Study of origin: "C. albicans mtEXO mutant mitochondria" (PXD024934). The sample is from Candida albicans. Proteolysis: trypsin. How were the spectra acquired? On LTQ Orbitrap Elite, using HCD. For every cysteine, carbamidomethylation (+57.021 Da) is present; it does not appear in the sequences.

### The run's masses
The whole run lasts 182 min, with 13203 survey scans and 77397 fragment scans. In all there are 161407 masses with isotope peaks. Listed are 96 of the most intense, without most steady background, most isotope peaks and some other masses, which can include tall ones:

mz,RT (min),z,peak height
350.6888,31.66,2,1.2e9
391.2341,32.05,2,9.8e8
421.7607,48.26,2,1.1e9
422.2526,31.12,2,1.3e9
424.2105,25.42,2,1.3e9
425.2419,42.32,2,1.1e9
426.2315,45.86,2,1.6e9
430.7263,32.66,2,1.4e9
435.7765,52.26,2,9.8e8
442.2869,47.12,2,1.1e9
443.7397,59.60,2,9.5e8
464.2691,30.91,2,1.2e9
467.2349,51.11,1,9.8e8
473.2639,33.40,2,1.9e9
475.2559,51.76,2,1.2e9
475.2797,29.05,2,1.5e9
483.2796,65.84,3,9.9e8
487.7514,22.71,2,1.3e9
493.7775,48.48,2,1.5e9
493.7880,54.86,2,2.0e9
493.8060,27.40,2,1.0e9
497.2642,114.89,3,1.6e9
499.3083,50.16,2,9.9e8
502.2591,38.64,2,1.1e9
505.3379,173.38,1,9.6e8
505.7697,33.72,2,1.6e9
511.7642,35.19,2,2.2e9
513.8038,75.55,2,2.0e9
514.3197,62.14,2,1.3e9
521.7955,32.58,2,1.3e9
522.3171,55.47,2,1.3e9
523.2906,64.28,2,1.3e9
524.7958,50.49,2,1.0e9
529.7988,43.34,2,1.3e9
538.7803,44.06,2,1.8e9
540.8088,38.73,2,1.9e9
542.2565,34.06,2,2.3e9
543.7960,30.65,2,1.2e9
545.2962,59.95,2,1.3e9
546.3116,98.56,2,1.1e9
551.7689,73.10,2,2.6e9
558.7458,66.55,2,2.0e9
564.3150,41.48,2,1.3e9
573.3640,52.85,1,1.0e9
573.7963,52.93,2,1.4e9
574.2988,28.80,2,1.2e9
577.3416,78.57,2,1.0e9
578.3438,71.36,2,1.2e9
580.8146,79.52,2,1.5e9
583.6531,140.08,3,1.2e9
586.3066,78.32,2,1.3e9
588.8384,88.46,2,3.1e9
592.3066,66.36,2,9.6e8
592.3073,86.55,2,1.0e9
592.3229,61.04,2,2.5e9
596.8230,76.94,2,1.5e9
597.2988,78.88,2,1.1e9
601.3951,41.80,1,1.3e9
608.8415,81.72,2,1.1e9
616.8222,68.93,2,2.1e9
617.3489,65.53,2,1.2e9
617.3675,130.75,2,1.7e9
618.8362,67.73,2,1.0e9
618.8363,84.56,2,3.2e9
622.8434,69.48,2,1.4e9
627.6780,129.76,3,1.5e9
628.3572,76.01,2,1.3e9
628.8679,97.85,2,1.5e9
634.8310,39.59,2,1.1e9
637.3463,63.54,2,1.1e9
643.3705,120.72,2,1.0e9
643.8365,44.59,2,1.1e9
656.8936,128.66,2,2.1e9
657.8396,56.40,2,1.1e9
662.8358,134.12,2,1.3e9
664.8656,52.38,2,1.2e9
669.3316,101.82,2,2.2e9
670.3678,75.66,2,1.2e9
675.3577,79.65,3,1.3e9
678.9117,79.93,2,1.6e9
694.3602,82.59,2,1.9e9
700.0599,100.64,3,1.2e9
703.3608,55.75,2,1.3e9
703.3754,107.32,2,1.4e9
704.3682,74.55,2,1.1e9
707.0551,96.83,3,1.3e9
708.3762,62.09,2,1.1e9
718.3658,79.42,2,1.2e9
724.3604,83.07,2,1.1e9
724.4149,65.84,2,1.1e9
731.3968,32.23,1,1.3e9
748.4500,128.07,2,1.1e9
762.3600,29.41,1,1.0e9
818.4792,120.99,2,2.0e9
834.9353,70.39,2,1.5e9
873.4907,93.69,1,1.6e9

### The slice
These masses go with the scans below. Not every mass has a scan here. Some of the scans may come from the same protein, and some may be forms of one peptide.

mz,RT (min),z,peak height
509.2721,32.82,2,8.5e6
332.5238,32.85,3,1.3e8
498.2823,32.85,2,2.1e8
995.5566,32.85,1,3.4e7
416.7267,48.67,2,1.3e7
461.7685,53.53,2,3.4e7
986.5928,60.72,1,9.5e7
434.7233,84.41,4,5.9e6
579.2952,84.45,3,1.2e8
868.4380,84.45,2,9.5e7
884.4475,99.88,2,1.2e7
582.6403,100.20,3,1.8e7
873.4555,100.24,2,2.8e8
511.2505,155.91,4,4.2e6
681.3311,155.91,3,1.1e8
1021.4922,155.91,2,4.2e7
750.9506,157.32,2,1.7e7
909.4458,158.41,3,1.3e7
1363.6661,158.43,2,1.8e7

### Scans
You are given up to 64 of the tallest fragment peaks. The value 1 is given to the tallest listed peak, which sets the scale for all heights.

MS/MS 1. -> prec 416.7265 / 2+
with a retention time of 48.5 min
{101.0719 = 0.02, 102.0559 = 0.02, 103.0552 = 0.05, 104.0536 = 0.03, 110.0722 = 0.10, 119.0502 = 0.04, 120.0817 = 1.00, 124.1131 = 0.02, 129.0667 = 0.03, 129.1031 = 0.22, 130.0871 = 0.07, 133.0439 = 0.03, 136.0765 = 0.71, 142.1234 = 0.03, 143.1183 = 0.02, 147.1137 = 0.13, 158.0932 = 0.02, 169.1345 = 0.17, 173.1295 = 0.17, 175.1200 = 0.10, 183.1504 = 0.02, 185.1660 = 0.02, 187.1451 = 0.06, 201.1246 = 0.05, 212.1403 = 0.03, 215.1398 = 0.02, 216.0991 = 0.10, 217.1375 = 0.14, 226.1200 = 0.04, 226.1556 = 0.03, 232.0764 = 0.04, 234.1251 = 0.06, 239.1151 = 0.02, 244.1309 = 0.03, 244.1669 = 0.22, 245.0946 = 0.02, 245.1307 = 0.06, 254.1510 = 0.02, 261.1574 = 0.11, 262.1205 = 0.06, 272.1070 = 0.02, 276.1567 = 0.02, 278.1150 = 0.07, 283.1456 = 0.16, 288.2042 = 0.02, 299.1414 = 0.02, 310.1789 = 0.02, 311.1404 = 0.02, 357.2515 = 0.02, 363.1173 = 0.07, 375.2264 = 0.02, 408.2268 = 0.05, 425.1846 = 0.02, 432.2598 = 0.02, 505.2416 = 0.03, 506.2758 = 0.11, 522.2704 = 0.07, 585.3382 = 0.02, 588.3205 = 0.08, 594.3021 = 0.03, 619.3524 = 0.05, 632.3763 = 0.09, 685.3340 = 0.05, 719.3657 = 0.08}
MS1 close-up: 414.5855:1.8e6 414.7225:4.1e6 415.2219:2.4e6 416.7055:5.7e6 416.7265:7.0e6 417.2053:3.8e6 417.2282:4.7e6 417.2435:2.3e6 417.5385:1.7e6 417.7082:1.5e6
Top hit: IMACLPK, 0.98
Explained peaks:
{101.0719 = 0.02 (none), 102.0559 = 0.02 (none), 103.0552 = 0.05 (none), 104.0536 = 0.03 (imm. M), 110.0722 = 0.10 (none), 119.0502 = 0.04 (none), 120.0817 = 1.00 (none), 124.1131 = 0.02 (none), 129.0667 = 0.03 (none), 129.1031 = 0.22 (y1-H2O), 130.0871 = 0.07 (y1-NH3), 133.0439 = 0.03 (imm. C(cam)), 136.0765 = 0.71 (none), 142.1234 = 0.03 (none), 143.1183 = 0.02 (none), 147.1137 = 0.13 (y1), 158.0932 = 0.02 (none), 169.1345 = 0.17 (none), 173.1295 = 0.17 (none), 175.1200 = 0.10 (none), 183.1504 = 0.02 (none), 185.1660 = 0.02 (none), 187.1451 = 0.06 (none), 201.1246 = 0.05 (none), 212.1403 = 0.03 (none), 215.1398 = 0.02 (none), 216.0991 = 0.10 (none), 217.1375 = 0.14 (a2), 226.1200 = 0.04 (none), 226.1556 = 0.03 (y2-H2O), 232.0764 = 0.04 (none), 234.1251 = 0.06 (none), 239.1151 = 0.02 (none), 244.1309 = 0.03 (none), 244.1669 = 0.22 (y2), 245.0946 = 0.02 (none), 245.1307 = 0.06 (b2), 254.1510 = 0.02 (none), 261.1574 = 0.11 (none), 262.1205 = 0.06 (none), 272.1070 = 0.02 (none), 276.1567 = 0.02 (none), 278.1150 = 0.07 (none), 283.1456 = 0.16 (none), 288.2042 = 0.02 (none), 299.1414 = 0.02 (none), 310.1789 = 0.02 (none), 311.1404 = 0.02 (none), 357.2515 = 0.02 (y3), 363.1173 = 0.07 (none), 375.2264 = 0.02 (none), 408.2268 = 0.05 (none), 425.1846 = 0.02 (none), 432.2598 = 0.02 (none), 505.2416 = 0.03 (none), 506.2758 = 0.11 (none), 522.2704 = 0.07 (none), 585.3382 = 0.02 (none), 588.3205 = 0.08 (y5), 594.3021 = 0.03 (none), 619.3524 = 0.05 (none), 632.3763 = 0.09 (none), 685.3340 = 0.05 (none), 719.3657 = 0.08 (y6)}

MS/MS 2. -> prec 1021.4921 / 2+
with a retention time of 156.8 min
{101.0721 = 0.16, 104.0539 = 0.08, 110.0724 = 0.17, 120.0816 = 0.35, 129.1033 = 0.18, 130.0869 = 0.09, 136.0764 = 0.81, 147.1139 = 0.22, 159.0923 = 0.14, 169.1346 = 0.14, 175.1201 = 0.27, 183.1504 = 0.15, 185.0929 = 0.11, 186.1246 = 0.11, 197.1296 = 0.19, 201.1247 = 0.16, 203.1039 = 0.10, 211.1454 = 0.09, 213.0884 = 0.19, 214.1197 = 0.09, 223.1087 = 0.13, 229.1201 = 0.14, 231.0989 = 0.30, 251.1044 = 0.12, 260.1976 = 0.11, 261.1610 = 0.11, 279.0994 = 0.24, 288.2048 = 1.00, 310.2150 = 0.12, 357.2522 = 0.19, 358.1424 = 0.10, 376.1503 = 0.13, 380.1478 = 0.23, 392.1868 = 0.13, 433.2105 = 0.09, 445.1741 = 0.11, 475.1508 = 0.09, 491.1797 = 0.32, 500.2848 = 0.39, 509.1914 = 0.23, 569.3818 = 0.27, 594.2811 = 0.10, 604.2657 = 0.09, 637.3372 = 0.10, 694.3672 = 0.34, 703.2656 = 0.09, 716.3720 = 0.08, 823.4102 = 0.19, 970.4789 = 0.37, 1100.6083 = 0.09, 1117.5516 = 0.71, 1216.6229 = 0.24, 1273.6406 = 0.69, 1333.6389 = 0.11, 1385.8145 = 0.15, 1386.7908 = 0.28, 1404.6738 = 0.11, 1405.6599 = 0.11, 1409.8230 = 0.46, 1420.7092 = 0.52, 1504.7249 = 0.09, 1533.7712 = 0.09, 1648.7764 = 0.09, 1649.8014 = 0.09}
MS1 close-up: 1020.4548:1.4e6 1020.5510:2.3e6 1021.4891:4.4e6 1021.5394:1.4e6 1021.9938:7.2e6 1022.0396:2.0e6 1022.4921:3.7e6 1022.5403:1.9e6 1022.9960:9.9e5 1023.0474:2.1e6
Top hit: ETYDLFGVFFEGHPDLR, 0.99
Explained peaks:
{101.0721 = 0.16 (none), 104.0539 = 0.08 (none), 110.0724 = 0.17 (imm. H), 120.0816 = 0.35 (imm. F), 129.1033 = 0.18 (none), 130.0869 = 0.09 (none), 136.0764 = 0.81 (imm. Y), 147.1139 = 0.22 (none), 159.0923 = 0.14 (none), 169.1346 = 0.14 (none), 175.1201 = 0.27 (y1), 183.1504 = 0.15 (none), 185.0929 = 0.11 (none), 186.1246 = 0.11 (none), 197.1296 = 0.19 (none), 201.1247 = 0.16 (internal DL-CO), 203.1039 = 0.10 (a2), 211.1454 = 0.09 (none), 213.0884 = 0.19 (b2-H2O), 214.1197 = 0.09 (none), 223.1087 = 0.13 (none), 229.1201 = 0.14 (internal DL), 231.0989 = 0.30 (b2), 251.1044 = 0.12 (internal YD-CO), 260.1976 = 0.11 (none), 261.1610 = 0.11 (internal LF), 279.0994 = 0.24 (internal YD), 288.2048 = 1.00 (y2), 310.2150 = 0.12 (none), 357.2522 = 0.19 (none), 358.1424 = 0.10 (none), 376.1503 = 0.13 (b3-H2O), 380.1478 = 0.23 (internal TYD), 392.1868 = 0.13 (internal YDL), 433.2105 = 0.09 (internal DLFG), 445.1741 = 0.11 (none), 475.1508 = 0.09 (none), 491.1797 = 0.32 (b4-H2O), 500.2848 = 0.39 (y4), 509.1914 = 0.23 (b4), 569.3818 = 0.27 (none), 594.2811 = 0.10 (none), 604.2657 = 0.09 (b5-H2O), 637.3372 = 0.10 (none), 694.3672 = 0.34 (y6), 703.2656 = 0.09 (none), 716.3720 = 0.08 (none), 823.4102 = 0.19 (y7), 970.4789 = 0.37 (y8), 1100.6083 = 0.09 (none), 1117.5516 = 0.71 (y9), 1216.6229 = 0.24 (y10), 1273.6406 = 0.69 (y11), 1333.6389 = 0.11 (none), 1385.8145 = 0.15 (none), 1386.7908 = 0.28 (none), 1404.6738 = 0.11 (none), 1405.6599 = 0.11 (none), 1409.8230 = 0.46 (none), 1420.7092 = 0.52 (y12), 1504.7249 = 0.09 (none), 1533.7712 = 0.09 (none), 1648.7764 = 0.09 (none), 1649.8014 = 0.09 (none)}

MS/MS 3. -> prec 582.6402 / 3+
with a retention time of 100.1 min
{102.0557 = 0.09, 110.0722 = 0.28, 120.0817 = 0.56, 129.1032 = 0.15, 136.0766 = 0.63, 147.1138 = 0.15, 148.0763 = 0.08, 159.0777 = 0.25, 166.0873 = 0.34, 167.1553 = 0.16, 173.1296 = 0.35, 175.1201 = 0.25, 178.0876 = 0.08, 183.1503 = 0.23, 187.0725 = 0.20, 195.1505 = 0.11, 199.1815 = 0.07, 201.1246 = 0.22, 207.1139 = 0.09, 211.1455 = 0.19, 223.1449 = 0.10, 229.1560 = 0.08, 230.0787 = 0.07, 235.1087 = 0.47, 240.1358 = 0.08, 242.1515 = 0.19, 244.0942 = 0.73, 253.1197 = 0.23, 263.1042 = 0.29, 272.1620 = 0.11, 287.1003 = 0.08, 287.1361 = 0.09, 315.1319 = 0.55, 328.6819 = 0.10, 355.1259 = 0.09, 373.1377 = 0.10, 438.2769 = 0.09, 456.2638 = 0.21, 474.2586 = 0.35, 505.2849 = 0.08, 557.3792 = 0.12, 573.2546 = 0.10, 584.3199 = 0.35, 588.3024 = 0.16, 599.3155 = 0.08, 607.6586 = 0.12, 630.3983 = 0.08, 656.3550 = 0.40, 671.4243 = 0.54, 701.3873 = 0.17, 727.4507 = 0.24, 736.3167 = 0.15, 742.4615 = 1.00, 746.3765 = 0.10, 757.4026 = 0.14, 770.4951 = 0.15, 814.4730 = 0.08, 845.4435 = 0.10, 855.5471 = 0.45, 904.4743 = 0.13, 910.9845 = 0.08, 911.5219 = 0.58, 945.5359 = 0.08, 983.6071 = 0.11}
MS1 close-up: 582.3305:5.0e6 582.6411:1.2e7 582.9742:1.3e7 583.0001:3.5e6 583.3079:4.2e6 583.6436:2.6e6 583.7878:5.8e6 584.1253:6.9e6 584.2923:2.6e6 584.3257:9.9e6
Top hit: SLEENYVPLINPTEK, 0.99
Explained peaks:
{102.0557 = 0.09 (imm. E), 110.0722 = 0.28 (none), 120.0817 = 0.56 (none), 129.1032 = 0.15 (y1-H2O), 136.0766 = 0.63 (imm. Y), 147.1138 = 0.15 (y1), 148.0763 = 0.08 (none), 159.0777 = 0.25 (none), 166.0873 = 0.34 (none), 167.1553 = 0.16 (none), 173.1296 = 0.35 (a2), 175.1201 = 0.25 (none), 178.0876 = 0.08 (none), 183.1503 = 0.23 (none), 187.0725 = 0.20 (none), 195.1505 = 0.11 (none), 199.1815 = 0.07 (none), 201.1246 = 0.22 (b2), 207.1139 = 0.09 (none), 211.1455 = 0.19 (none), 223.1449 = 0.10 (none), 229.1560 = 0.08 (none), 230.0787 = 0.07 (none), 235.1087 = 0.47 (none), 240.1358 = 0.08 (none), 242.1515 = 0.19 (none), 244.0942 = 0.73 (none), 253.1197 = 0.23 (none), 263.1042 = 0.29 (none), 272.1620 = 0.11 (none), 287.1003 = 0.08 (none), 287.1361 = 0.09 (none), 315.1319 = 0.55 (none), 328.6819 = 0.10 (none), 355.1259 = 0.09 (internal EEN-H2O), 373.1377 = 0.10 (internal EEN), 438.2769 = 0.09 (internal PLIN), 456.2638 = 0.21 (y8²⁺), 474.2586 = 0.35 (y4), 505.2849 = 0.08 (none), 557.3792 = 0.12 (none), 573.2546 = 0.10 (b5), 584.3199 = 0.35 (none), 588.3024 = 0.16 (y5), 599.3155 = 0.08 (none), 607.6586 = 0.12 (none), 630.3983 = 0.08 (none), 656.3550 = 0.40 (none), 671.4243 = 0.54 (none), 701.3873 = 0.17 (y6), 727.4507 = 0.24 (none), 736.3167 = 0.15 (b6), 742.4615 = 1.00 (none), 746.3765 = 0.10 (none), 757.4026 = 0.14 (none), 770.4951 = 0.15 (none), 814.4730 = 0.08 (y7), 845.4435 = 0.10 (none), 855.5471 = 0.45 (none), 904.4743 = 0.13 (none), 910.9845 = 0.08 (none), 911.5219 = 0.58 (y8), 945.5359 = 0.08 (none), 983.6071 = 0.11 (none)}

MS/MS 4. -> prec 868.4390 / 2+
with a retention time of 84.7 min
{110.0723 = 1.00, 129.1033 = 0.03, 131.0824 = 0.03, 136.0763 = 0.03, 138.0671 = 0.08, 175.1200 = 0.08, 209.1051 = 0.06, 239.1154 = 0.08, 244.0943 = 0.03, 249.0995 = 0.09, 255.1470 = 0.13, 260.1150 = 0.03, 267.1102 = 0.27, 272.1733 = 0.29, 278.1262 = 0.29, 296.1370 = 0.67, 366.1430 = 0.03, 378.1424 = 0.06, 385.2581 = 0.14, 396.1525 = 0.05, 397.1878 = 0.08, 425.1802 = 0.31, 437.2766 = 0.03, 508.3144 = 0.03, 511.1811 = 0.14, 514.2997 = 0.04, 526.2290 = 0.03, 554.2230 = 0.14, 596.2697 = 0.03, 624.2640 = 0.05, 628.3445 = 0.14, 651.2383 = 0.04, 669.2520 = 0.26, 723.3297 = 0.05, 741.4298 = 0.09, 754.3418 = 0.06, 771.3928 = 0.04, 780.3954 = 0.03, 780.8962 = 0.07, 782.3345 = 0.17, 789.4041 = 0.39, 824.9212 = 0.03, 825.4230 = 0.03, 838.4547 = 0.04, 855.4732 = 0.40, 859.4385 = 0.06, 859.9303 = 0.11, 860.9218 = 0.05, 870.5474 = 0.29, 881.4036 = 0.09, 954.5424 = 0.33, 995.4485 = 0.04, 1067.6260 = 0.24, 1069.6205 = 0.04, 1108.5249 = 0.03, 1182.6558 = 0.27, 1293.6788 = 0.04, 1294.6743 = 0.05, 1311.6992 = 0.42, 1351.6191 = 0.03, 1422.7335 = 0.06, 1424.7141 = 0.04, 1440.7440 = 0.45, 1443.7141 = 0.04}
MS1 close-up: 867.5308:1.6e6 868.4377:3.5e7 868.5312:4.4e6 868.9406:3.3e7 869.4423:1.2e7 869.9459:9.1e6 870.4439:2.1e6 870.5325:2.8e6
Top hit: SAHEEDLVNLNELPR, 0.99
Explained peaks:
{110.0723 = 1.00 (imm. H), 129.1033 = 0.03 (none), 131.0824 = 0.03 (a2), 136.0763 = 0.03 (none), 138.0671 = 0.08 (none), 175.1200 = 0.08 (y1), 209.1051 = 0.06 (internal AH), 239.1154 = 0.08 (internal HE-CO), 244.0943 = 0.03 (internal NE), 249.0995 = 0.09 (internal HE-H2O), 255.1470 = 0.13 (y2-NH3), 260.1150 = 0.03 (none), 267.1102 = 0.27 (internal HE), 272.1733 = 0.29 (y2), 278.1262 = 0.29 (b3-H2O), 296.1370 = 0.67 (b3), 366.1430 = 0.03 (none), 378.1424 = 0.06 (internal HEE-H2O), 385.2581 = 0.14 (y3), 396.1525 = 0.05 (internal HEE), 397.1878 = 0.08 (a4), 425.1802 = 0.31 (b4), 437.2766 = 0.03 (none), 508.3144 = 0.03 (none), 511.1811 = 0.14 (internal HEED), 514.2997 = 0.04 (y4), 526.2290 = 0.03 (a5), 554.2230 = 0.14 (b5), 596.2697 = 0.03 (none), 624.2640 = 0.05 (none), 628.3445 = 0.14 (y5), 651.2383 = 0.04 (b6-H2O), 669.2520 = 0.26 (b6), 723.3297 = 0.05 (none), 741.4298 = 0.09 (y6), 754.3418 = 0.06 (a7), 771.3928 = 0.04 (none), 780.3954 = 0.03 (y13-H2O²⁺), 780.8962 = 0.07 (y13-NH3²⁺), 782.3345 = 0.17 (b7), 789.4041 = 0.39 (y13²⁺), 824.9212 = 0.03 (y14²⁺), 825.4230 = 0.03 (y14²⁺ 13C), 838.4547 = 0.04 (y7-NH3), 855.4732 = 0.40 (y7), 859.4385 = 0.06 (p-H2O²⁺), 859.9303 = 0.11 (p-NH3²⁺), 860.9218 = 0.05 (none), 870.5474 = 0.29 (none), 881.4036 = 0.09 (b8), 954.5424 = 0.33 (y8), 995.4485 = 0.04 (b9), 1067.6260 = 0.24 (y9), 1069.6205 = 0.04 (none), 1108.5249 = 0.03 (b10), 1182.6558 = 0.27 (y10), 1293.6788 = 0.04 (y11-H2O), 1294.6743 = 0.05 (y11-NH3), 1311.6992 = 0.42 (y11), 1351.6191 = 0.03 (b12), 1422.7335 = 0.06 (y12-H2O), 1424.7141 = 0.04 (none), 1440.7440 = 0.45 (y12), 1443.7141 = 0.04 (none)}

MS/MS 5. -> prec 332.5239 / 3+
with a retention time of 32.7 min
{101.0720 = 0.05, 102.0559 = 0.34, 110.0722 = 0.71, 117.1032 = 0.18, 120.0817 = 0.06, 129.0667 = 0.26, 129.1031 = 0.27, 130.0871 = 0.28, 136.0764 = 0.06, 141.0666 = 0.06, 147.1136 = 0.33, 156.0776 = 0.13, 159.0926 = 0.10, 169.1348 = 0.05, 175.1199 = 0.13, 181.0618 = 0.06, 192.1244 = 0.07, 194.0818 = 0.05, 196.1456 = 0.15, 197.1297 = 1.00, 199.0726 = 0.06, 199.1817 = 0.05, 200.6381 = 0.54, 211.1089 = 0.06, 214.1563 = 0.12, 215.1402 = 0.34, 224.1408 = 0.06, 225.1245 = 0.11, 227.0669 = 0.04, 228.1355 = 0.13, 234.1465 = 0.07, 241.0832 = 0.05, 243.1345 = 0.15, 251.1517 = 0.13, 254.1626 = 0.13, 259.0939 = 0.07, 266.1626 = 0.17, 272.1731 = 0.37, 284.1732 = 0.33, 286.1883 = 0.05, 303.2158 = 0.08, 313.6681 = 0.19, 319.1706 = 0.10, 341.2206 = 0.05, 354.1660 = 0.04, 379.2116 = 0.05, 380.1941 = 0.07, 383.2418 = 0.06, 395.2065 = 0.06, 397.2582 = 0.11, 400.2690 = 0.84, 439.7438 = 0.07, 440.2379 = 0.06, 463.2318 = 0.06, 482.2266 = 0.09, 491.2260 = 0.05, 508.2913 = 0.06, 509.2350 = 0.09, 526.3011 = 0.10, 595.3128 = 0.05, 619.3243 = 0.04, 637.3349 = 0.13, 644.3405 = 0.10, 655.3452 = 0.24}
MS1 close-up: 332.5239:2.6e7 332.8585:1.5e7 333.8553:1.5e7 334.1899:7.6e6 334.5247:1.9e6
Top hit: VQIEELHK, 0.99
Explained peaks:
{101.0720 = 0.05 (imm. Q), 102.0559 = 0.34 (imm. E), 110.0722 = 0.71 (imm. H), 117.1032 = 0.18 (none), 120.0817 = 0.06 (none), 129.0667 = 0.26 (none), 129.1031 = 0.27 (y1-H2O), 130.0871 = 0.28 (y1-NH3), 136.0764 = 0.06 (none), 141.0666 = 0.06 (none), 147.1136 = 0.33 (y1), 156.0776 = 0.13 (none), 159.0926 = 0.10 (none), 169.1348 = 0.05 (none), 175.1199 = 0.13 (none), 181.0618 = 0.06 (none), 192.1244 = 0.07 (none), 194.0818 = 0.05 (none), 196.1456 = 0.15 (none), 197.1297 = 1.00 (none), 199.0726 = 0.06 (none), 199.1817 = 0.05 (none), 200.6381 = 0.54 (none), 211.1089 = 0.06 (b2-NH3), 214.1563 = 0.12 (none), 215.1402 = 0.34 (none), 224.1408 = 0.06 (none), 225.1245 = 0.11 (none), 227.0669 = 0.04 (none), 228.1355 = 0.13 (b2), 234.1465 = 0.07 (none), 241.0832 = 0.05 (none), 243.1345 = 0.15 (none), 251.1517 = 0.13 (none), 254.1626 = 0.13 (none), 259.0939 = 0.07 (none), 266.1626 = 0.17 (y2-H2O), 272.1731 = 0.37 (none), 284.1732 = 0.33 (y2), 286.1883 = 0.05 (none), 303.2158 = 0.08 (none), 313.6681 = 0.19 (none), 319.1706 = 0.10 (y5-H2O²⁺), 341.2206 = 0.05 (b3), 354.1660 = 0.04 (none), 379.2116 = 0.05 (none), 380.1941 = 0.07 (internal ELH), 383.2418 = 0.06 (none), 395.2065 = 0.06 (none), 397.2582 = 0.11 (y3), 400.2690 = 0.84 (none), 439.7438 = 0.07 (y7-H2O²⁺), 440.2379 = 0.06 (y7-NH3²⁺), 463.2318 = 0.06 (none), 482.2266 = 0.09 (none), 491.2260 = 0.05 (none), 508.2913 = 0.06 (y4-H2O), 509.2350 = 0.09 (internal EELH), 526.3011 = 0.10 (y4), 595.3128 = 0.05 (none), 619.3243 = 0.04 (none), 637.3349 = 0.13 (y5-H2O), 644.3405 = 0.10 (none), 655.3452 = 0.24 (y5)}

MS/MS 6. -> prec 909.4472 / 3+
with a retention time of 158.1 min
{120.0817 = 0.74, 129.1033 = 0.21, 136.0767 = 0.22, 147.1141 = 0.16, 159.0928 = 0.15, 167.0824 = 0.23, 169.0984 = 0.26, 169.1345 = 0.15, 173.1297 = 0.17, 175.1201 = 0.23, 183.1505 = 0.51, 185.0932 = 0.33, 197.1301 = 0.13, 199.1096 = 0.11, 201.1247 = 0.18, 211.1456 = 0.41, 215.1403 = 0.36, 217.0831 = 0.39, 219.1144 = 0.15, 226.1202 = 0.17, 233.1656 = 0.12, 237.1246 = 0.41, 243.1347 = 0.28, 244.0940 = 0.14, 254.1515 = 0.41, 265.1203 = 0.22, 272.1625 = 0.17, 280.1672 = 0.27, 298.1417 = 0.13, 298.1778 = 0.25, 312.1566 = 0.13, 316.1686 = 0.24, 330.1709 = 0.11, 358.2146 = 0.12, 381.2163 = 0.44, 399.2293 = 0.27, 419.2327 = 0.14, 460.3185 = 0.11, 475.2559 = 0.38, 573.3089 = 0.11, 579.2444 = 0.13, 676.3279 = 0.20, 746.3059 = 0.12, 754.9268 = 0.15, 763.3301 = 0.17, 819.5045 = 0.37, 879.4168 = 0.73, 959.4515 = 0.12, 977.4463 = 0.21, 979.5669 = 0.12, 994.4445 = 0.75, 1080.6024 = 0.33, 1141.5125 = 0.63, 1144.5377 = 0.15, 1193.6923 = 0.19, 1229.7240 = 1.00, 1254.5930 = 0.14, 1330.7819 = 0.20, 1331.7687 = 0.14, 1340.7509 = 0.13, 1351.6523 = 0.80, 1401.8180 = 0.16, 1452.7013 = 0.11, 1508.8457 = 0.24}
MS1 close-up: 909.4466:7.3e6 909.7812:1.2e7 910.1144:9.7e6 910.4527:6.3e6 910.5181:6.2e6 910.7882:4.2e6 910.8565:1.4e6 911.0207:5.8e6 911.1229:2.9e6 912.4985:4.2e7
Top hit: TYANETTPVPSITPLFN(deam)GANWFER, 0.90
Explained peaks:
{120.0817 = 0.74 (imm. F), 129.1033 = 0.21 (none), 136.0767 = 0.22 (imm. Y), 147.1141 = 0.16 (none), 159.0928 = 0.15 (imm. W), 167.0824 = 0.23 (none), 169.0984 = 0.26 (none), 169.1345 = 0.15 (none), 173.1297 = 0.17 (none), 175.1201 = 0.23 (y1), 183.1505 = 0.51 (none), 185.0932 = 0.33 (none), 197.1301 = 0.13 (none), 199.1096 = 0.11 (none), 201.1247 = 0.18 (none), 211.1456 = 0.41 (none), 215.1403 = 0.36 (none), 217.0831 = 0.39 (none), 219.1144 = 0.15 (none), 226.1202 = 0.17 (y3²⁺), 233.1656 = 0.12 (none), 237.1246 = 0.41 (a2), 243.1347 = 0.28 (none), 244.0940 = 0.14 (internal N(deam)GA), 254.1515 = 0.41 (none), 265.1203 = 0.22 (b2), 272.1625 = 0.17 (none), 280.1672 = 0.27 (internal TPV-H2O), 298.1417 = 0.13 (none), 298.1778 = 0.25 (internal TPV), 312.1566 = 0.13 (none), 316.1686 = 0.24 (none), 330.1709 = 0.11 (none), 358.2146 = 0.12 (internal PLF), 381.2163 = 0.44 (internal PVPS), 399.2293 = 0.27 (internal TTPV), 419.2327 = 0.14 (none), 460.3185 = 0.11 (none), 475.2559 = 0.38 (none), 573.3089 = 0.11 (none), 579.2444 = 0.13 (b5), 676.3279 = 0.20 (y11²⁺), 746.3059 = 0.12 (none), 754.9268 = 0.15 (none), 763.3301 = 0.17 (b7-H2O), 819.5045 = 0.37 (none), 879.4168 = 0.73 (y7), 959.4515 = 0.12 (b9-H2O), 977.4463 = 0.21 (none), 979.5669 = 0.12 (none), 994.4445 = 0.75 (y8), 1080.6024 = 0.33 (none), 1141.5125 = 0.63 (y9), 1144.5377 = 0.15 (none), 1193.6923 = 0.19 (none), 1229.7240 = 1.00 (none), 1254.5930 = 0.14 (y10), 1330.7819 = 0.20 (none), 1331.7687 = 0.14 (none), 1340.7509 = 0.13 (none), 1351.6523 = 0.80 (y11), 1401.8180 = 0.16 (none), 1452.7013 = 0.11 (y12), 1508.8457 = 0.24 (none)}

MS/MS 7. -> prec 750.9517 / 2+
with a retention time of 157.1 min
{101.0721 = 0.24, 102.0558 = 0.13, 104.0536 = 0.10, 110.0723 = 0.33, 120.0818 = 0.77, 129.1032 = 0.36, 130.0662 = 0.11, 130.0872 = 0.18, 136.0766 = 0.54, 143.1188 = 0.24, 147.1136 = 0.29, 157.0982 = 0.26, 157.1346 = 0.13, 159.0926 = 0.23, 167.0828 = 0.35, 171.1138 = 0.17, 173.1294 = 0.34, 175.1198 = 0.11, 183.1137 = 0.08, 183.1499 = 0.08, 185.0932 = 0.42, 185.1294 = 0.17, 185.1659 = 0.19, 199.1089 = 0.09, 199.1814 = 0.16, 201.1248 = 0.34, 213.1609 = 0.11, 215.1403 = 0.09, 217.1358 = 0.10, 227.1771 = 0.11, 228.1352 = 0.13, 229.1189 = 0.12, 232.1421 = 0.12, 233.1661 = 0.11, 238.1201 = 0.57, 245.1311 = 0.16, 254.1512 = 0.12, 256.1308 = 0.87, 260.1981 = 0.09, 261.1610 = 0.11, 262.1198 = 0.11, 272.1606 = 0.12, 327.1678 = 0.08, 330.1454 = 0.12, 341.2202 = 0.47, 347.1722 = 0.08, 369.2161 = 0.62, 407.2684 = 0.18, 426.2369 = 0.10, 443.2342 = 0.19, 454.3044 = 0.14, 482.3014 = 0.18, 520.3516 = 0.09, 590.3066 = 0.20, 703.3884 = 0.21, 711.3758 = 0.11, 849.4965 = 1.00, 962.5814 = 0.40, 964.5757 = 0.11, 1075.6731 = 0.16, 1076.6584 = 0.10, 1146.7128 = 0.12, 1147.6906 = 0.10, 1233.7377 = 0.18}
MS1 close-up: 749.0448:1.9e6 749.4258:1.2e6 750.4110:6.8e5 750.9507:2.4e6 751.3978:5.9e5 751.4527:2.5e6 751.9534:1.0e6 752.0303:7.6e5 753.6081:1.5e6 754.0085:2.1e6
Top hit: VAPSAILPTMLFLK, 0.99
Explained peaks:
{101.0721 = 0.24 (none), 102.0558 = 0.13 (none), 104.0536 = 0.10 (imm. M), 110.0723 = 0.33 (none), 120.0818 = 0.77 (imm. F), 129.1032 = 0.36 (y1-H2O), 130.0662 = 0.11 (none), 130.0872 = 0.18 (y1-NH3), 136.0766 = 0.54 (none), 143.1188 = 0.24 (a2), 147.1136 = 0.29 (y1), 157.0982 = 0.26 (none), 157.1346 = 0.13 (none), 159.0926 = 0.23 (none), 167.0828 = 0.35 (none), 171.1138 = 0.17 (b2), 173.1294 = 0.34 (none), 175.1198 = 0.11 (none), 183.1137 = 0.08 (none), 183.1499 = 0.08 (none), 185.0932 = 0.42 (none), 185.1294 = 0.17 (none), 185.1659 = 0.19 (none), 199.1089 = 0.09 (none), 199.1814 = 0.16 (none), 201.1248 = 0.34 (none), 213.1609 = 0.11 (none), 215.1403 = 0.09 (none), 217.1358 = 0.10 (none), 227.1771 = 0.11 (none), 228.1352 = 0.13 (none), 229.1189 = 0.12 (none), 232.1421 = 0.12 (none), 233.1661 = 0.11 (none), 238.1201 = 0.57 (internal APS-H2O), 245.1311 = 0.16 (none), 254.1512 = 0.12 (internal SAI-H2O), 256.1308 = 0.87 (internal APS), 260.1981 = 0.09 (y2), 261.1610 = 0.11 (none), 262.1198 = 0.11 (none), 272.1606 = 0.12 (internal SAI), 327.1678 = 0.08 (internal APSA), 330.1454 = 0.12 (none), 341.2202 = 0.47 (none), 347.1722 = 0.08 (none), 369.2161 = 0.62 (internal PSAI), 407.2684 = 0.18 (y3), 426.2369 = 0.10 (b5), 443.2342 = 0.19 (internal LPTM), 454.3044 = 0.14 (none), 482.3014 = 0.18 (internal PSAIL), 520.3516 = 0.09 (y4), 590.3066 = 0.20 (internal PTMLF), 703.3884 = 0.21 (internal PTMLFL), 711.3758 = 0.11 (none), 849.4965 = 1.00 (y7), 962.5814 = 0.40 (y8), 964.5757 = 0.11 (none), 1075.6731 = 0.16 (y9), 1076.6584 = 0.10 (none), 1146.7128 = 0.12 (y10), 1147.6906 = 0.10 (none), 1233.7377 = 0.18 (y11)}

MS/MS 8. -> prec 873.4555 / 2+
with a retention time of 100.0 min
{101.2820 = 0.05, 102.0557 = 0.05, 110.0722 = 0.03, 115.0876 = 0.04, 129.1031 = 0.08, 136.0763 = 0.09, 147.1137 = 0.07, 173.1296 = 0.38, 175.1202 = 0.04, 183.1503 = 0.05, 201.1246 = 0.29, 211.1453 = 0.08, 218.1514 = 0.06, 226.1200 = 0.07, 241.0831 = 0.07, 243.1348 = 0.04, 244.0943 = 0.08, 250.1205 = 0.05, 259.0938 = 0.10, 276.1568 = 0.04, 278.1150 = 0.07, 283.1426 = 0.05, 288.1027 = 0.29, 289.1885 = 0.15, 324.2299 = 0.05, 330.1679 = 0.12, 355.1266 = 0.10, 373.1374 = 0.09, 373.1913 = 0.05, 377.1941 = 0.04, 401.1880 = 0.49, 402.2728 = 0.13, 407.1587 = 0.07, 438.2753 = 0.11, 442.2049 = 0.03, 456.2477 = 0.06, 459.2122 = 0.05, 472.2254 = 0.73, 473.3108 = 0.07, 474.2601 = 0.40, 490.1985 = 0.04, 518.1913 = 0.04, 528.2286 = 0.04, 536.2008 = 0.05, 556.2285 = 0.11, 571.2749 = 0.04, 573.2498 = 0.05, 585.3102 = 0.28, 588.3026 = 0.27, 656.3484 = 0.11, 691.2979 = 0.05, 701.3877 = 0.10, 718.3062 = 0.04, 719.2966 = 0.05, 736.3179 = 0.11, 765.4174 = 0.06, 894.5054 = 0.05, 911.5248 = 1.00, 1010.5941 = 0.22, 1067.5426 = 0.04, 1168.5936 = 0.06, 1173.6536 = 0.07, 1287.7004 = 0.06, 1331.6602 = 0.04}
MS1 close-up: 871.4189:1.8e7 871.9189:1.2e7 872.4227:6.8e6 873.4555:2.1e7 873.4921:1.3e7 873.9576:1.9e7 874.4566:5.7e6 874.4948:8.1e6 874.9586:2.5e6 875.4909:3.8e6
The same neutral mass as scan 3, at another charge and at about the same time. The peaks in common include that scan's b2, b5, b6, y1, y4, y5, y6 and y8.
Top hit: SLEENYVPLINPTEK, 0.99
Explained peaks:
{101.2820 = 0.05 (none), 102.0557 = 0.05 (imm. E), 110.0722 = 0.03 (none), 115.0876 = 0.04 (none), 129.1031 = 0.08 (y1-H2O), 136.0763 = 0.09 (imm. Y), 147.1137 = 0.07 (y1), 173.1296 = 0.38 (a2), 175.1202 = 0.04 (none), 183.1503 = 0.05 (internal PL-CO), 201.1246 = 0.29 (b2), 211.1453 = 0.08 (internal PL), 218.1514 = 0.06 (none), 226.1200 = 0.07 (none), 241.0831 = 0.07 (internal EE-H2O), 243.1348 = 0.04 (internal LE), 244.0943 = 0.08 (internal EN), 250.1205 = 0.05 (internal NY-CO), 259.0938 = 0.10 (internal EE), 276.1568 = 0.04 (y2), 278.1150 = 0.07 (internal NY), 283.1426 = 0.05 (none), 288.1027 = 0.29 (none), 289.1885 = 0.15 (none), 324.2299 = 0.05 (internal PLI), 330.1679 = 0.12 (b3), 355.1266 = 0.10 (internal EEN-H2O), 373.1374 = 0.09 (internal EEN), 373.1913 = 0.05 (none), 377.1941 = 0.04 (none), 401.1880 = 0.49 (none), 402.2728 = 0.13 (none), 407.1587 = 0.07 (internal ENY), 438.2753 = 0.11 (internal PLIN), 442.2049 = 0.03 (none), 456.2477 = 0.06 (y4-H2O), 459.2122 = 0.05 (b4), 472.2254 = 0.73 (none), 473.3108 = 0.07 (none), 474.2601 = 0.40 (y4), 490.1985 = 0.04 (none), 518.1913 = 0.04 (none), 528.2286 = 0.04 (none), 536.2008 = 0.05 (internal EENY), 556.2285 = 0.11 (b5-NH3), 571.2749 = 0.04 (y5-NH3), 573.2498 = 0.05 (b5), 585.3102 = 0.28 (none), 588.3026 = 0.27 (y5), 656.3484 = 0.11 (none), 691.2979 = 0.05 (none), 701.3877 = 0.10 (y6), 718.3062 = 0.04 (b6-H2O), 719.2966 = 0.05 (b6-NH3), 736.3179 = 0.11 (b6), 765.4174 = 0.06 (none), 894.5054 = 0.05 (y8-NH3), 911.5248 = 1.00 (y8), 1010.5941 = 0.22 (y9), 1067.5426 = 0.04 (none), 1168.5936 = 0.06 (none), 1173.6536 = 0.07 (y10), 1287.7004 = 0.06 (y11), 1331.6602 = 0.04 (none)}

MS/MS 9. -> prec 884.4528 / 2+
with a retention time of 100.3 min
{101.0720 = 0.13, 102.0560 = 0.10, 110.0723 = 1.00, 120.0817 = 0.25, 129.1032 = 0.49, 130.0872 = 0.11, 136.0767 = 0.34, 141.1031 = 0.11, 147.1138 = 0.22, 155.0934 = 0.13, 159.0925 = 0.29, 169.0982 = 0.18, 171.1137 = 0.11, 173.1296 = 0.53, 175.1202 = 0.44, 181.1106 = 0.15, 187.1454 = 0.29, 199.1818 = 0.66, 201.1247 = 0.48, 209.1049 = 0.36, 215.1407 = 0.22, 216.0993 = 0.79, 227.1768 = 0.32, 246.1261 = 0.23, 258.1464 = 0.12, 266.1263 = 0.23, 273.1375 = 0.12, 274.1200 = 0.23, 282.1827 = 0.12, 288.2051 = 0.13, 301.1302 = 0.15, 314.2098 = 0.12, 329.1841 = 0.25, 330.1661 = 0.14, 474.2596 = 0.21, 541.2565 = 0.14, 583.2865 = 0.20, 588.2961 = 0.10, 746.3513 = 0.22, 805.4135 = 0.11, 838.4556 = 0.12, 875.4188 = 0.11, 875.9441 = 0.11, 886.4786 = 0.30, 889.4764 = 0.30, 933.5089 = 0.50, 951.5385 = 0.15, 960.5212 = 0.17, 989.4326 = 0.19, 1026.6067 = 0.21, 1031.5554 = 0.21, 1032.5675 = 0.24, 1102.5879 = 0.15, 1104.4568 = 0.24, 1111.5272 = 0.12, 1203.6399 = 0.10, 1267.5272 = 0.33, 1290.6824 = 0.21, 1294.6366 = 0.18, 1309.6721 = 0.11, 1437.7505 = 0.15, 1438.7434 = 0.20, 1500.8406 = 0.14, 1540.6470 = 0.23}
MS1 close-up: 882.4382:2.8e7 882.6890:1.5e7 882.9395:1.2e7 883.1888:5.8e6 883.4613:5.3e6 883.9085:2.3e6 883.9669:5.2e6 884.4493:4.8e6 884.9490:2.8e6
Top hit: unassigned

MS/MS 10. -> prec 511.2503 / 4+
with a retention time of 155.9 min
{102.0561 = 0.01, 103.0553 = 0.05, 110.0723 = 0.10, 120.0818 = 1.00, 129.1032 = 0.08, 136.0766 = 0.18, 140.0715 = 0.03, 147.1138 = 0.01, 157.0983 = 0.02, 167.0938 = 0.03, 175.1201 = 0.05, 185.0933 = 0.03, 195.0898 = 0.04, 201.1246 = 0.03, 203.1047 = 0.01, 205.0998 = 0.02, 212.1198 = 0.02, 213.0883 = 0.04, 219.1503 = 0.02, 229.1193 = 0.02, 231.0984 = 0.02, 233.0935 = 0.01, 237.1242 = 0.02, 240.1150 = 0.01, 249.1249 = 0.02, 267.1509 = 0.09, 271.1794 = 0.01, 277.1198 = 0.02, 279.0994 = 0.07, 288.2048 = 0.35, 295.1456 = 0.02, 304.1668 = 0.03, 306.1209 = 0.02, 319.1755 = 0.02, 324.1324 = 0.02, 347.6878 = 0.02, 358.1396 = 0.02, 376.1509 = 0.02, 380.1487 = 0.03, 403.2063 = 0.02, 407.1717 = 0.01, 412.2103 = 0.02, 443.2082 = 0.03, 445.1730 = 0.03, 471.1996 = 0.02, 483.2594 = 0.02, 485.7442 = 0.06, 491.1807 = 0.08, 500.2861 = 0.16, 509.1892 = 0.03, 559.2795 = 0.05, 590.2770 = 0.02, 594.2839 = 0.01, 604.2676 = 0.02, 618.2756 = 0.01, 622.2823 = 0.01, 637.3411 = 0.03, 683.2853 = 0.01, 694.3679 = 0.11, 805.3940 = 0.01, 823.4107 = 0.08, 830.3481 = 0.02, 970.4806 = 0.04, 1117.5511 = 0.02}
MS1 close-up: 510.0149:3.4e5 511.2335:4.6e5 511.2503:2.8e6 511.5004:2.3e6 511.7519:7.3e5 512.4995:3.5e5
Same neutral mass as scan 2, at another charge. The peaks in common include scan 2's b4, y1, y2, y4, y6, y7, y8 and y9.
Top hit: ETYDLFGVFFEGHPDLR, 0.99
Explained peaks:
{102.0561 = 0.01 (a1), 103.0553 = 0.05 (none), 110.0723 = 0.10 (imm. H), 120.0818 = 1.00 (imm. F), 129.1032 = 0.08 (internal GV-CO), 136.0766 = 0.18 (imm. Y), 140.0715 = 0.03 (none), 147.1138 = 0.01 (none), 157.0983 = 0.02 (internal GV), 167.0938 = 0.03 (internal GH-CO), 175.1201 = 0.05 (y1), 185.0933 = 0.03 (none), 195.0898 = 0.04 (internal GH), 201.1246 = 0.03 (internal DL-CO), 203.1047 = 0.01 (a2), 205.0998 = 0.02 (internal FG), 212.1198 = 0.02 (none), 213.0883 = 0.04 (b2-H2O), 219.1503 = 0.02 (none), 229.1193 = 0.02 (internal DL), 231.0984 = 0.02 (b2), 233.0935 = 0.01 (none), 237.1242 = 0.02 (none), 240.1150 = 0.01 (none), 249.1249 = 0.02 (internal FE-CO), 267.1509 = 0.09 (internal FF-CO), 271.1794 = 0.01 (y2-NH3), 277.1198 = 0.02 (internal FE), 279.0994 = 0.07 (internal YD), 288.2048 = 0.35 (y2), 295.1456 = 0.02 (internal FF), 304.1668 = 0.03 (internal FGV), 306.1209 = 0.02 (internal EGH-H2O), 319.1755 = 0.02 (y5²⁺), 324.1324 = 0.02 (internal EGH), 347.6878 = 0.02 (y6²⁺), 358.1396 = 0.02 (none), 376.1509 = 0.02 (b3-H2O), 380.1487 = 0.03 (internal TYD), 403.2063 = 0.02 (y7-H2O²⁺), 407.1717 = 0.01 (internal GHPD), 412.2103 = 0.02 (y7²⁺), 443.2082 = 0.03 (none), 445.1730 = 0.03 (none), 471.1996 = 0.02 (internal FEGH), 483.2594 = 0.02 (y4-NH3), 485.7442 = 0.06 (y8²⁺), 491.1807 = 0.08 (b4-H2O), 500.2861 = 0.16 (y4), 509.1892 = 0.03 (b4), 559.2795 = 0.05 (y9²⁺), 590.2770 = 0.02 (none), 594.2839 = 0.01 (a5), 604.2676 = 0.02 (b5-H2O), 618.2756 = 0.01 (none), 622.2823 = 0.01 (b5), 637.3411 = 0.03 (y5), 683.2853 = 0.01 (none), 694.3679 = 0.11 (y6), 805.3940 = 0.01 (y7-H2O), 823.4107 = 0.08 (y7), 830.3481 = 0.02 (none), 970.4806 = 0.04 (y8), 1117.5511 = 0.02 (y9)}

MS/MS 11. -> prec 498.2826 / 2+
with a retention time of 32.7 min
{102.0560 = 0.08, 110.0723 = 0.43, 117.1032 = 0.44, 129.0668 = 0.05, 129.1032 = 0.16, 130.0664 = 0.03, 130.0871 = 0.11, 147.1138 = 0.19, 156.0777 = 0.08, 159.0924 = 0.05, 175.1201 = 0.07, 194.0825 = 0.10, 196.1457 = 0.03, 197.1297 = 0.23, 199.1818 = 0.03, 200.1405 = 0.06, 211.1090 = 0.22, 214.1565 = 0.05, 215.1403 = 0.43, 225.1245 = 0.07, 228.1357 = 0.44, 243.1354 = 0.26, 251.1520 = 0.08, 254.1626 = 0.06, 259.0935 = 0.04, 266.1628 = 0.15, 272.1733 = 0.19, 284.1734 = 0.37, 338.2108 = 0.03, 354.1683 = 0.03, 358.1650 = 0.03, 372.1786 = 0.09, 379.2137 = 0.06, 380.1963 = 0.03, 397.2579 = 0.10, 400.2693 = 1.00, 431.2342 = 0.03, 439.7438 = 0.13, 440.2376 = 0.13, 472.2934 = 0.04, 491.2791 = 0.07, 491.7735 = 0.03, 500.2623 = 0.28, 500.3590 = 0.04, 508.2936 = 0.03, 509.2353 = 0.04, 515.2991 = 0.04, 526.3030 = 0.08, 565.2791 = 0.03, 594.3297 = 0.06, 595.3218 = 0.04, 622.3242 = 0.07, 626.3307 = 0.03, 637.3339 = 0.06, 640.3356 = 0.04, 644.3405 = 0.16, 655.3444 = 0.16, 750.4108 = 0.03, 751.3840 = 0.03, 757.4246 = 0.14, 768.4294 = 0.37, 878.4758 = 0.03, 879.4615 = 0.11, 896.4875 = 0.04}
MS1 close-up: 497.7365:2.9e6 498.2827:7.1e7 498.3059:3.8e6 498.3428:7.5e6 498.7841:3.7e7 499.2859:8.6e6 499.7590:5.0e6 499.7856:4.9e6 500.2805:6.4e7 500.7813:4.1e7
The same neutral mass as scan 5, at another charge and at about the same time. Recurring here: that scan's b2, y1, y2, y3, y4 and y5.
Top hit: VQIEELHK, 0.99
Explained peaks:
{102.0560 = 0.08 (imm. E), 110.0723 = 0.43 (imm. H), 117.1032 = 0.44 (none), 129.0668 = 0.05 (none), 129.1032 = 0.16 (y1-H2O), 130.0664 = 0.03 (none), 130.0871 = 0.11 (y1-NH3), 147.1138 = 0.19 (y1), 156.0777 = 0.08 (none), 159.0924 = 0.05 (none), 175.1201 = 0.07 (none), 194.0825 = 0.10 (none), 196.1457 = 0.03 (none), 197.1297 = 0.23 (none), 199.1818 = 0.03 (none), 200.1405 = 0.06 (a2), 211.1090 = 0.22 (b2-NH3), 214.1565 = 0.05 (none), 215.1403 = 0.43 (none), 225.1245 = 0.07 (none), 228.1357 = 0.44 (b2), 243.1354 = 0.26 (none), 251.1520 = 0.08 (none), 254.1626 = 0.06 (none), 259.0935 = 0.04 (none), 266.1628 = 0.15 (y2-H2O), 272.1733 = 0.19 (none), 284.1734 = 0.37 (y2), 338.2108 = 0.03 (none), 354.1683 = 0.03 (internal IEE-H2O), 358.1650 = 0.03 (none), 372.1786 = 0.09 (internal IEE), 379.2137 = 0.06 (none), 380.1963 = 0.03 (internal ELH), 397.2579 = 0.10 (y3), 400.2693 = 1.00 (none), 431.2342 = 0.03 (none), 439.7438 = 0.13 (y7-H2O²⁺), 440.2376 = 0.13 (y7-NH3²⁺), 472.2934 = 0.04 (none), 491.2791 = 0.07 (none), 491.7735 = 0.03 (none), 500.2623 = 0.28 (none), 500.3590 = 0.04 (none), 508.2936 = 0.03 (y4-H2O), 509.2353 = 0.04 (internal EELH), 515.2991 = 0.04 (none), 526.3030 = 0.08 (y4), 565.2791 = 0.03 (none), 594.3297 = 0.06 (none), 595.3218 = 0.04 (none), 622.3242 = 0.07 (none), 626.3307 = 0.03 (none), 637.3339 = 0.06 (y5-H2O), 640.3356 = 0.04 (none), 644.3405 = 0.16 (none), 655.3444 = 0.16 (y5), 750.4108 = 0.03 (none), 751.3840 = 0.03 (none), 757.4246 = 0.14 (none), 768.4294 = 0.37 (y6), 878.4758 = 0.03 (y7-H2O), 879.4615 = 0.11 (y7-NH3), 896.4875 = 0.04 (y7)}

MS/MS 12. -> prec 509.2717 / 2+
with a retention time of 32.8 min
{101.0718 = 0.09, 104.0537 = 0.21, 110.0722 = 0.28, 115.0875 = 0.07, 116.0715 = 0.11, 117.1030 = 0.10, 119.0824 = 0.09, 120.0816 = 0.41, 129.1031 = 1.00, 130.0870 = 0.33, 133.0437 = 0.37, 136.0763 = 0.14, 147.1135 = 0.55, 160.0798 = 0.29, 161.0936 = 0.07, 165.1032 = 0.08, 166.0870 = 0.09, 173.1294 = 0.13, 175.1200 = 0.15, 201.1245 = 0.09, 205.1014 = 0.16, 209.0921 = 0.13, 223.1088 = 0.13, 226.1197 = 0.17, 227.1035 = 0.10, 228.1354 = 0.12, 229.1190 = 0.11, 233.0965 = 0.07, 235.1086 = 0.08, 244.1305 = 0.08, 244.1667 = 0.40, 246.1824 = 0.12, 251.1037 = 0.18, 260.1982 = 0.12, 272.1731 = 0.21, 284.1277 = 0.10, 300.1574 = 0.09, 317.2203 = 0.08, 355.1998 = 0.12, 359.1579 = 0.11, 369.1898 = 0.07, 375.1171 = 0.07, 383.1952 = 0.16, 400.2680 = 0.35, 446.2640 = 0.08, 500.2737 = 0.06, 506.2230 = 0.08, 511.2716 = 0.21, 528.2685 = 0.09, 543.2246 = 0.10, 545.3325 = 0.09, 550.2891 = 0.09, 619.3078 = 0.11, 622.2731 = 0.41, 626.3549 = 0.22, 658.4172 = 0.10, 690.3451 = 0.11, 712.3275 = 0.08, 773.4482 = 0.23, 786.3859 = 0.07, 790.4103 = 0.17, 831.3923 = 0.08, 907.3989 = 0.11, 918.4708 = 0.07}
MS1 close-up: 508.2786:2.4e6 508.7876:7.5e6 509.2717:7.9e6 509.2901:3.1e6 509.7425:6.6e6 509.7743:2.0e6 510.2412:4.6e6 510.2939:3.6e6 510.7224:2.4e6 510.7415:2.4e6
Top hit: VQIEELHK with a sodium ion in place of a proton (+21.982 Da); the site is not settled, 0.20; VQKEWEAK, 0.10
Explained peaks (first sequence):
{101.0718 = 0.09 (imm. Q), 104.0537 = 0.21 (none), 110.0722 = 0.28 (imm. H), 115.0875 = 0.07 (none), 116.0715 = 0.11 (none), 117.1030 = 0.10 (none), 119.0824 = 0.09 (none), 120.0816 = 0.41 (none), 129.1031 = 1.00 (y1-H2O), 130.0870 = 0.33 (y1-NH3), 133.0437 = 0.37 (none), 136.0763 = 0.14 (none), 147.1135 = 0.55 (y1), 160.0798 = 0.29 (none), 161.0936 = 0.07 (none), 165.1032 = 0.08 (none), 166.0870 = 0.09 (none), 173.1294 = 0.13 (none), 175.1200 = 0.15 (none), 201.1245 = 0.09 (none), 205.1014 = 0.16 (none), 209.0921 = 0.13 (none), 223.1088 = 0.13 (none), 226.1197 = 0.17 (none), 227.1035 = 0.10 (none), 228.1354 = 0.12 (b2), 229.1190 = 0.11 (none), 233.0965 = 0.07 (none), 235.1086 = 0.08 (none), 244.1305 = 0.08 (none), 244.1667 = 0.40 (none), 246.1824 = 0.12 (none), 251.1037 = 0.18 (none), 260.1982 = 0.12 (none), 272.1731 = 0.21 (none), 284.1277 = 0.10 (none), 300.1574 = 0.09 (none), 317.2203 = 0.08 (none), 355.1998 = 0.12 (none), 359.1579 = 0.11 (none), 369.1898 = 0.07 (none), 375.1171 = 0.07 (none), 383.1952 = 0.16 (none), 400.2680 = 0.35 (none), 446.2640 = 0.08 (none), 500.2737 = 0.06 (p-H2O²⁺), 506.2230 = 0.08 (none), 511.2716 = 0.21 (none), 528.2685 = 0.09 (none), 543.2246 = 0.10 (none), 545.3325 = 0.09 (none), 550.2891 = 0.09 (none), 619.3078 = 0.11 (none), 622.2731 = 0.41 (none), 626.3549 = 0.22 (none), 658.4172 = 0.10 (none), 690.3451 = 0.11 (none), 712.3275 = 0.08 (none), 773.4482 = 0.23 (none), 786.3859 = 0.07 (none), 790.4103 = 0.17 (y6), 831.3923 = 0.08 (none), 907.3989 = 0.11 (none), 918.4708 = 0.07 (y7)}

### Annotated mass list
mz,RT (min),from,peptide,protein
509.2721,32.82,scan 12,VQIEELHK with a sodium ion in place of a proton (+21.982 Da); the site is not settled (only a guess),"ALI1, if the peptide is right"
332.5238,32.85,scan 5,VQIEELHK,ALI1
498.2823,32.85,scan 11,VQIEELHK,ALI1
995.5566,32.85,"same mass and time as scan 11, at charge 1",VQIEELHK,ALI1
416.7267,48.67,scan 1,IMACLPK,ALI1
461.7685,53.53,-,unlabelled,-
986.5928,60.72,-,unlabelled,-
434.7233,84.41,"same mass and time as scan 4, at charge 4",SAHEEDLVNLNELPR,ALI1
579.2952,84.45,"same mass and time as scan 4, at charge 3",SAHEEDLVNLNELPR,ALI1
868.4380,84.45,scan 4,SAHEEDLVNLNELPR,ALI1
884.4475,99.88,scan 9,unlabelled,-
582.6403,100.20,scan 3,SLEENYVPLINPTEK,ALI1
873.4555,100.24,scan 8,SLEENYVPLINPTEK,ALI1
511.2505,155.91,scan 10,ETYDLFGVFFEGHPDLR,ALI1
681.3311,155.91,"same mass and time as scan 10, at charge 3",ETYDLFGVFFEGHPDLR,ALI1
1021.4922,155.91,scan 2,ETYDLFGVFFEGHPDLR,ALI1
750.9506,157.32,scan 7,VAPSAILPTMLFLK,ALI1
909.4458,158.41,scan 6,TYANETTPVPSITPLFN(deam)GANWFER,ALI1
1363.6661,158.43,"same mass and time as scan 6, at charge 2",TYANETTPVPSITPLFN(deam)GANWFER,ALI1

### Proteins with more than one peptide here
- Scans 1, 2, 3, 4, 5, 6, 7, 8, 10 and 11: 7 peptides of NADH dehydrogenase [ubiquinone] iron-sulfur protein 3, mitochondrial (ALI1, A0A1D8PJ73). These scans cover residues 28-42, 45-59, 62-69, 74-80, 96-109 and 153-193 of its 279 residues. Scan 12 may belong here too.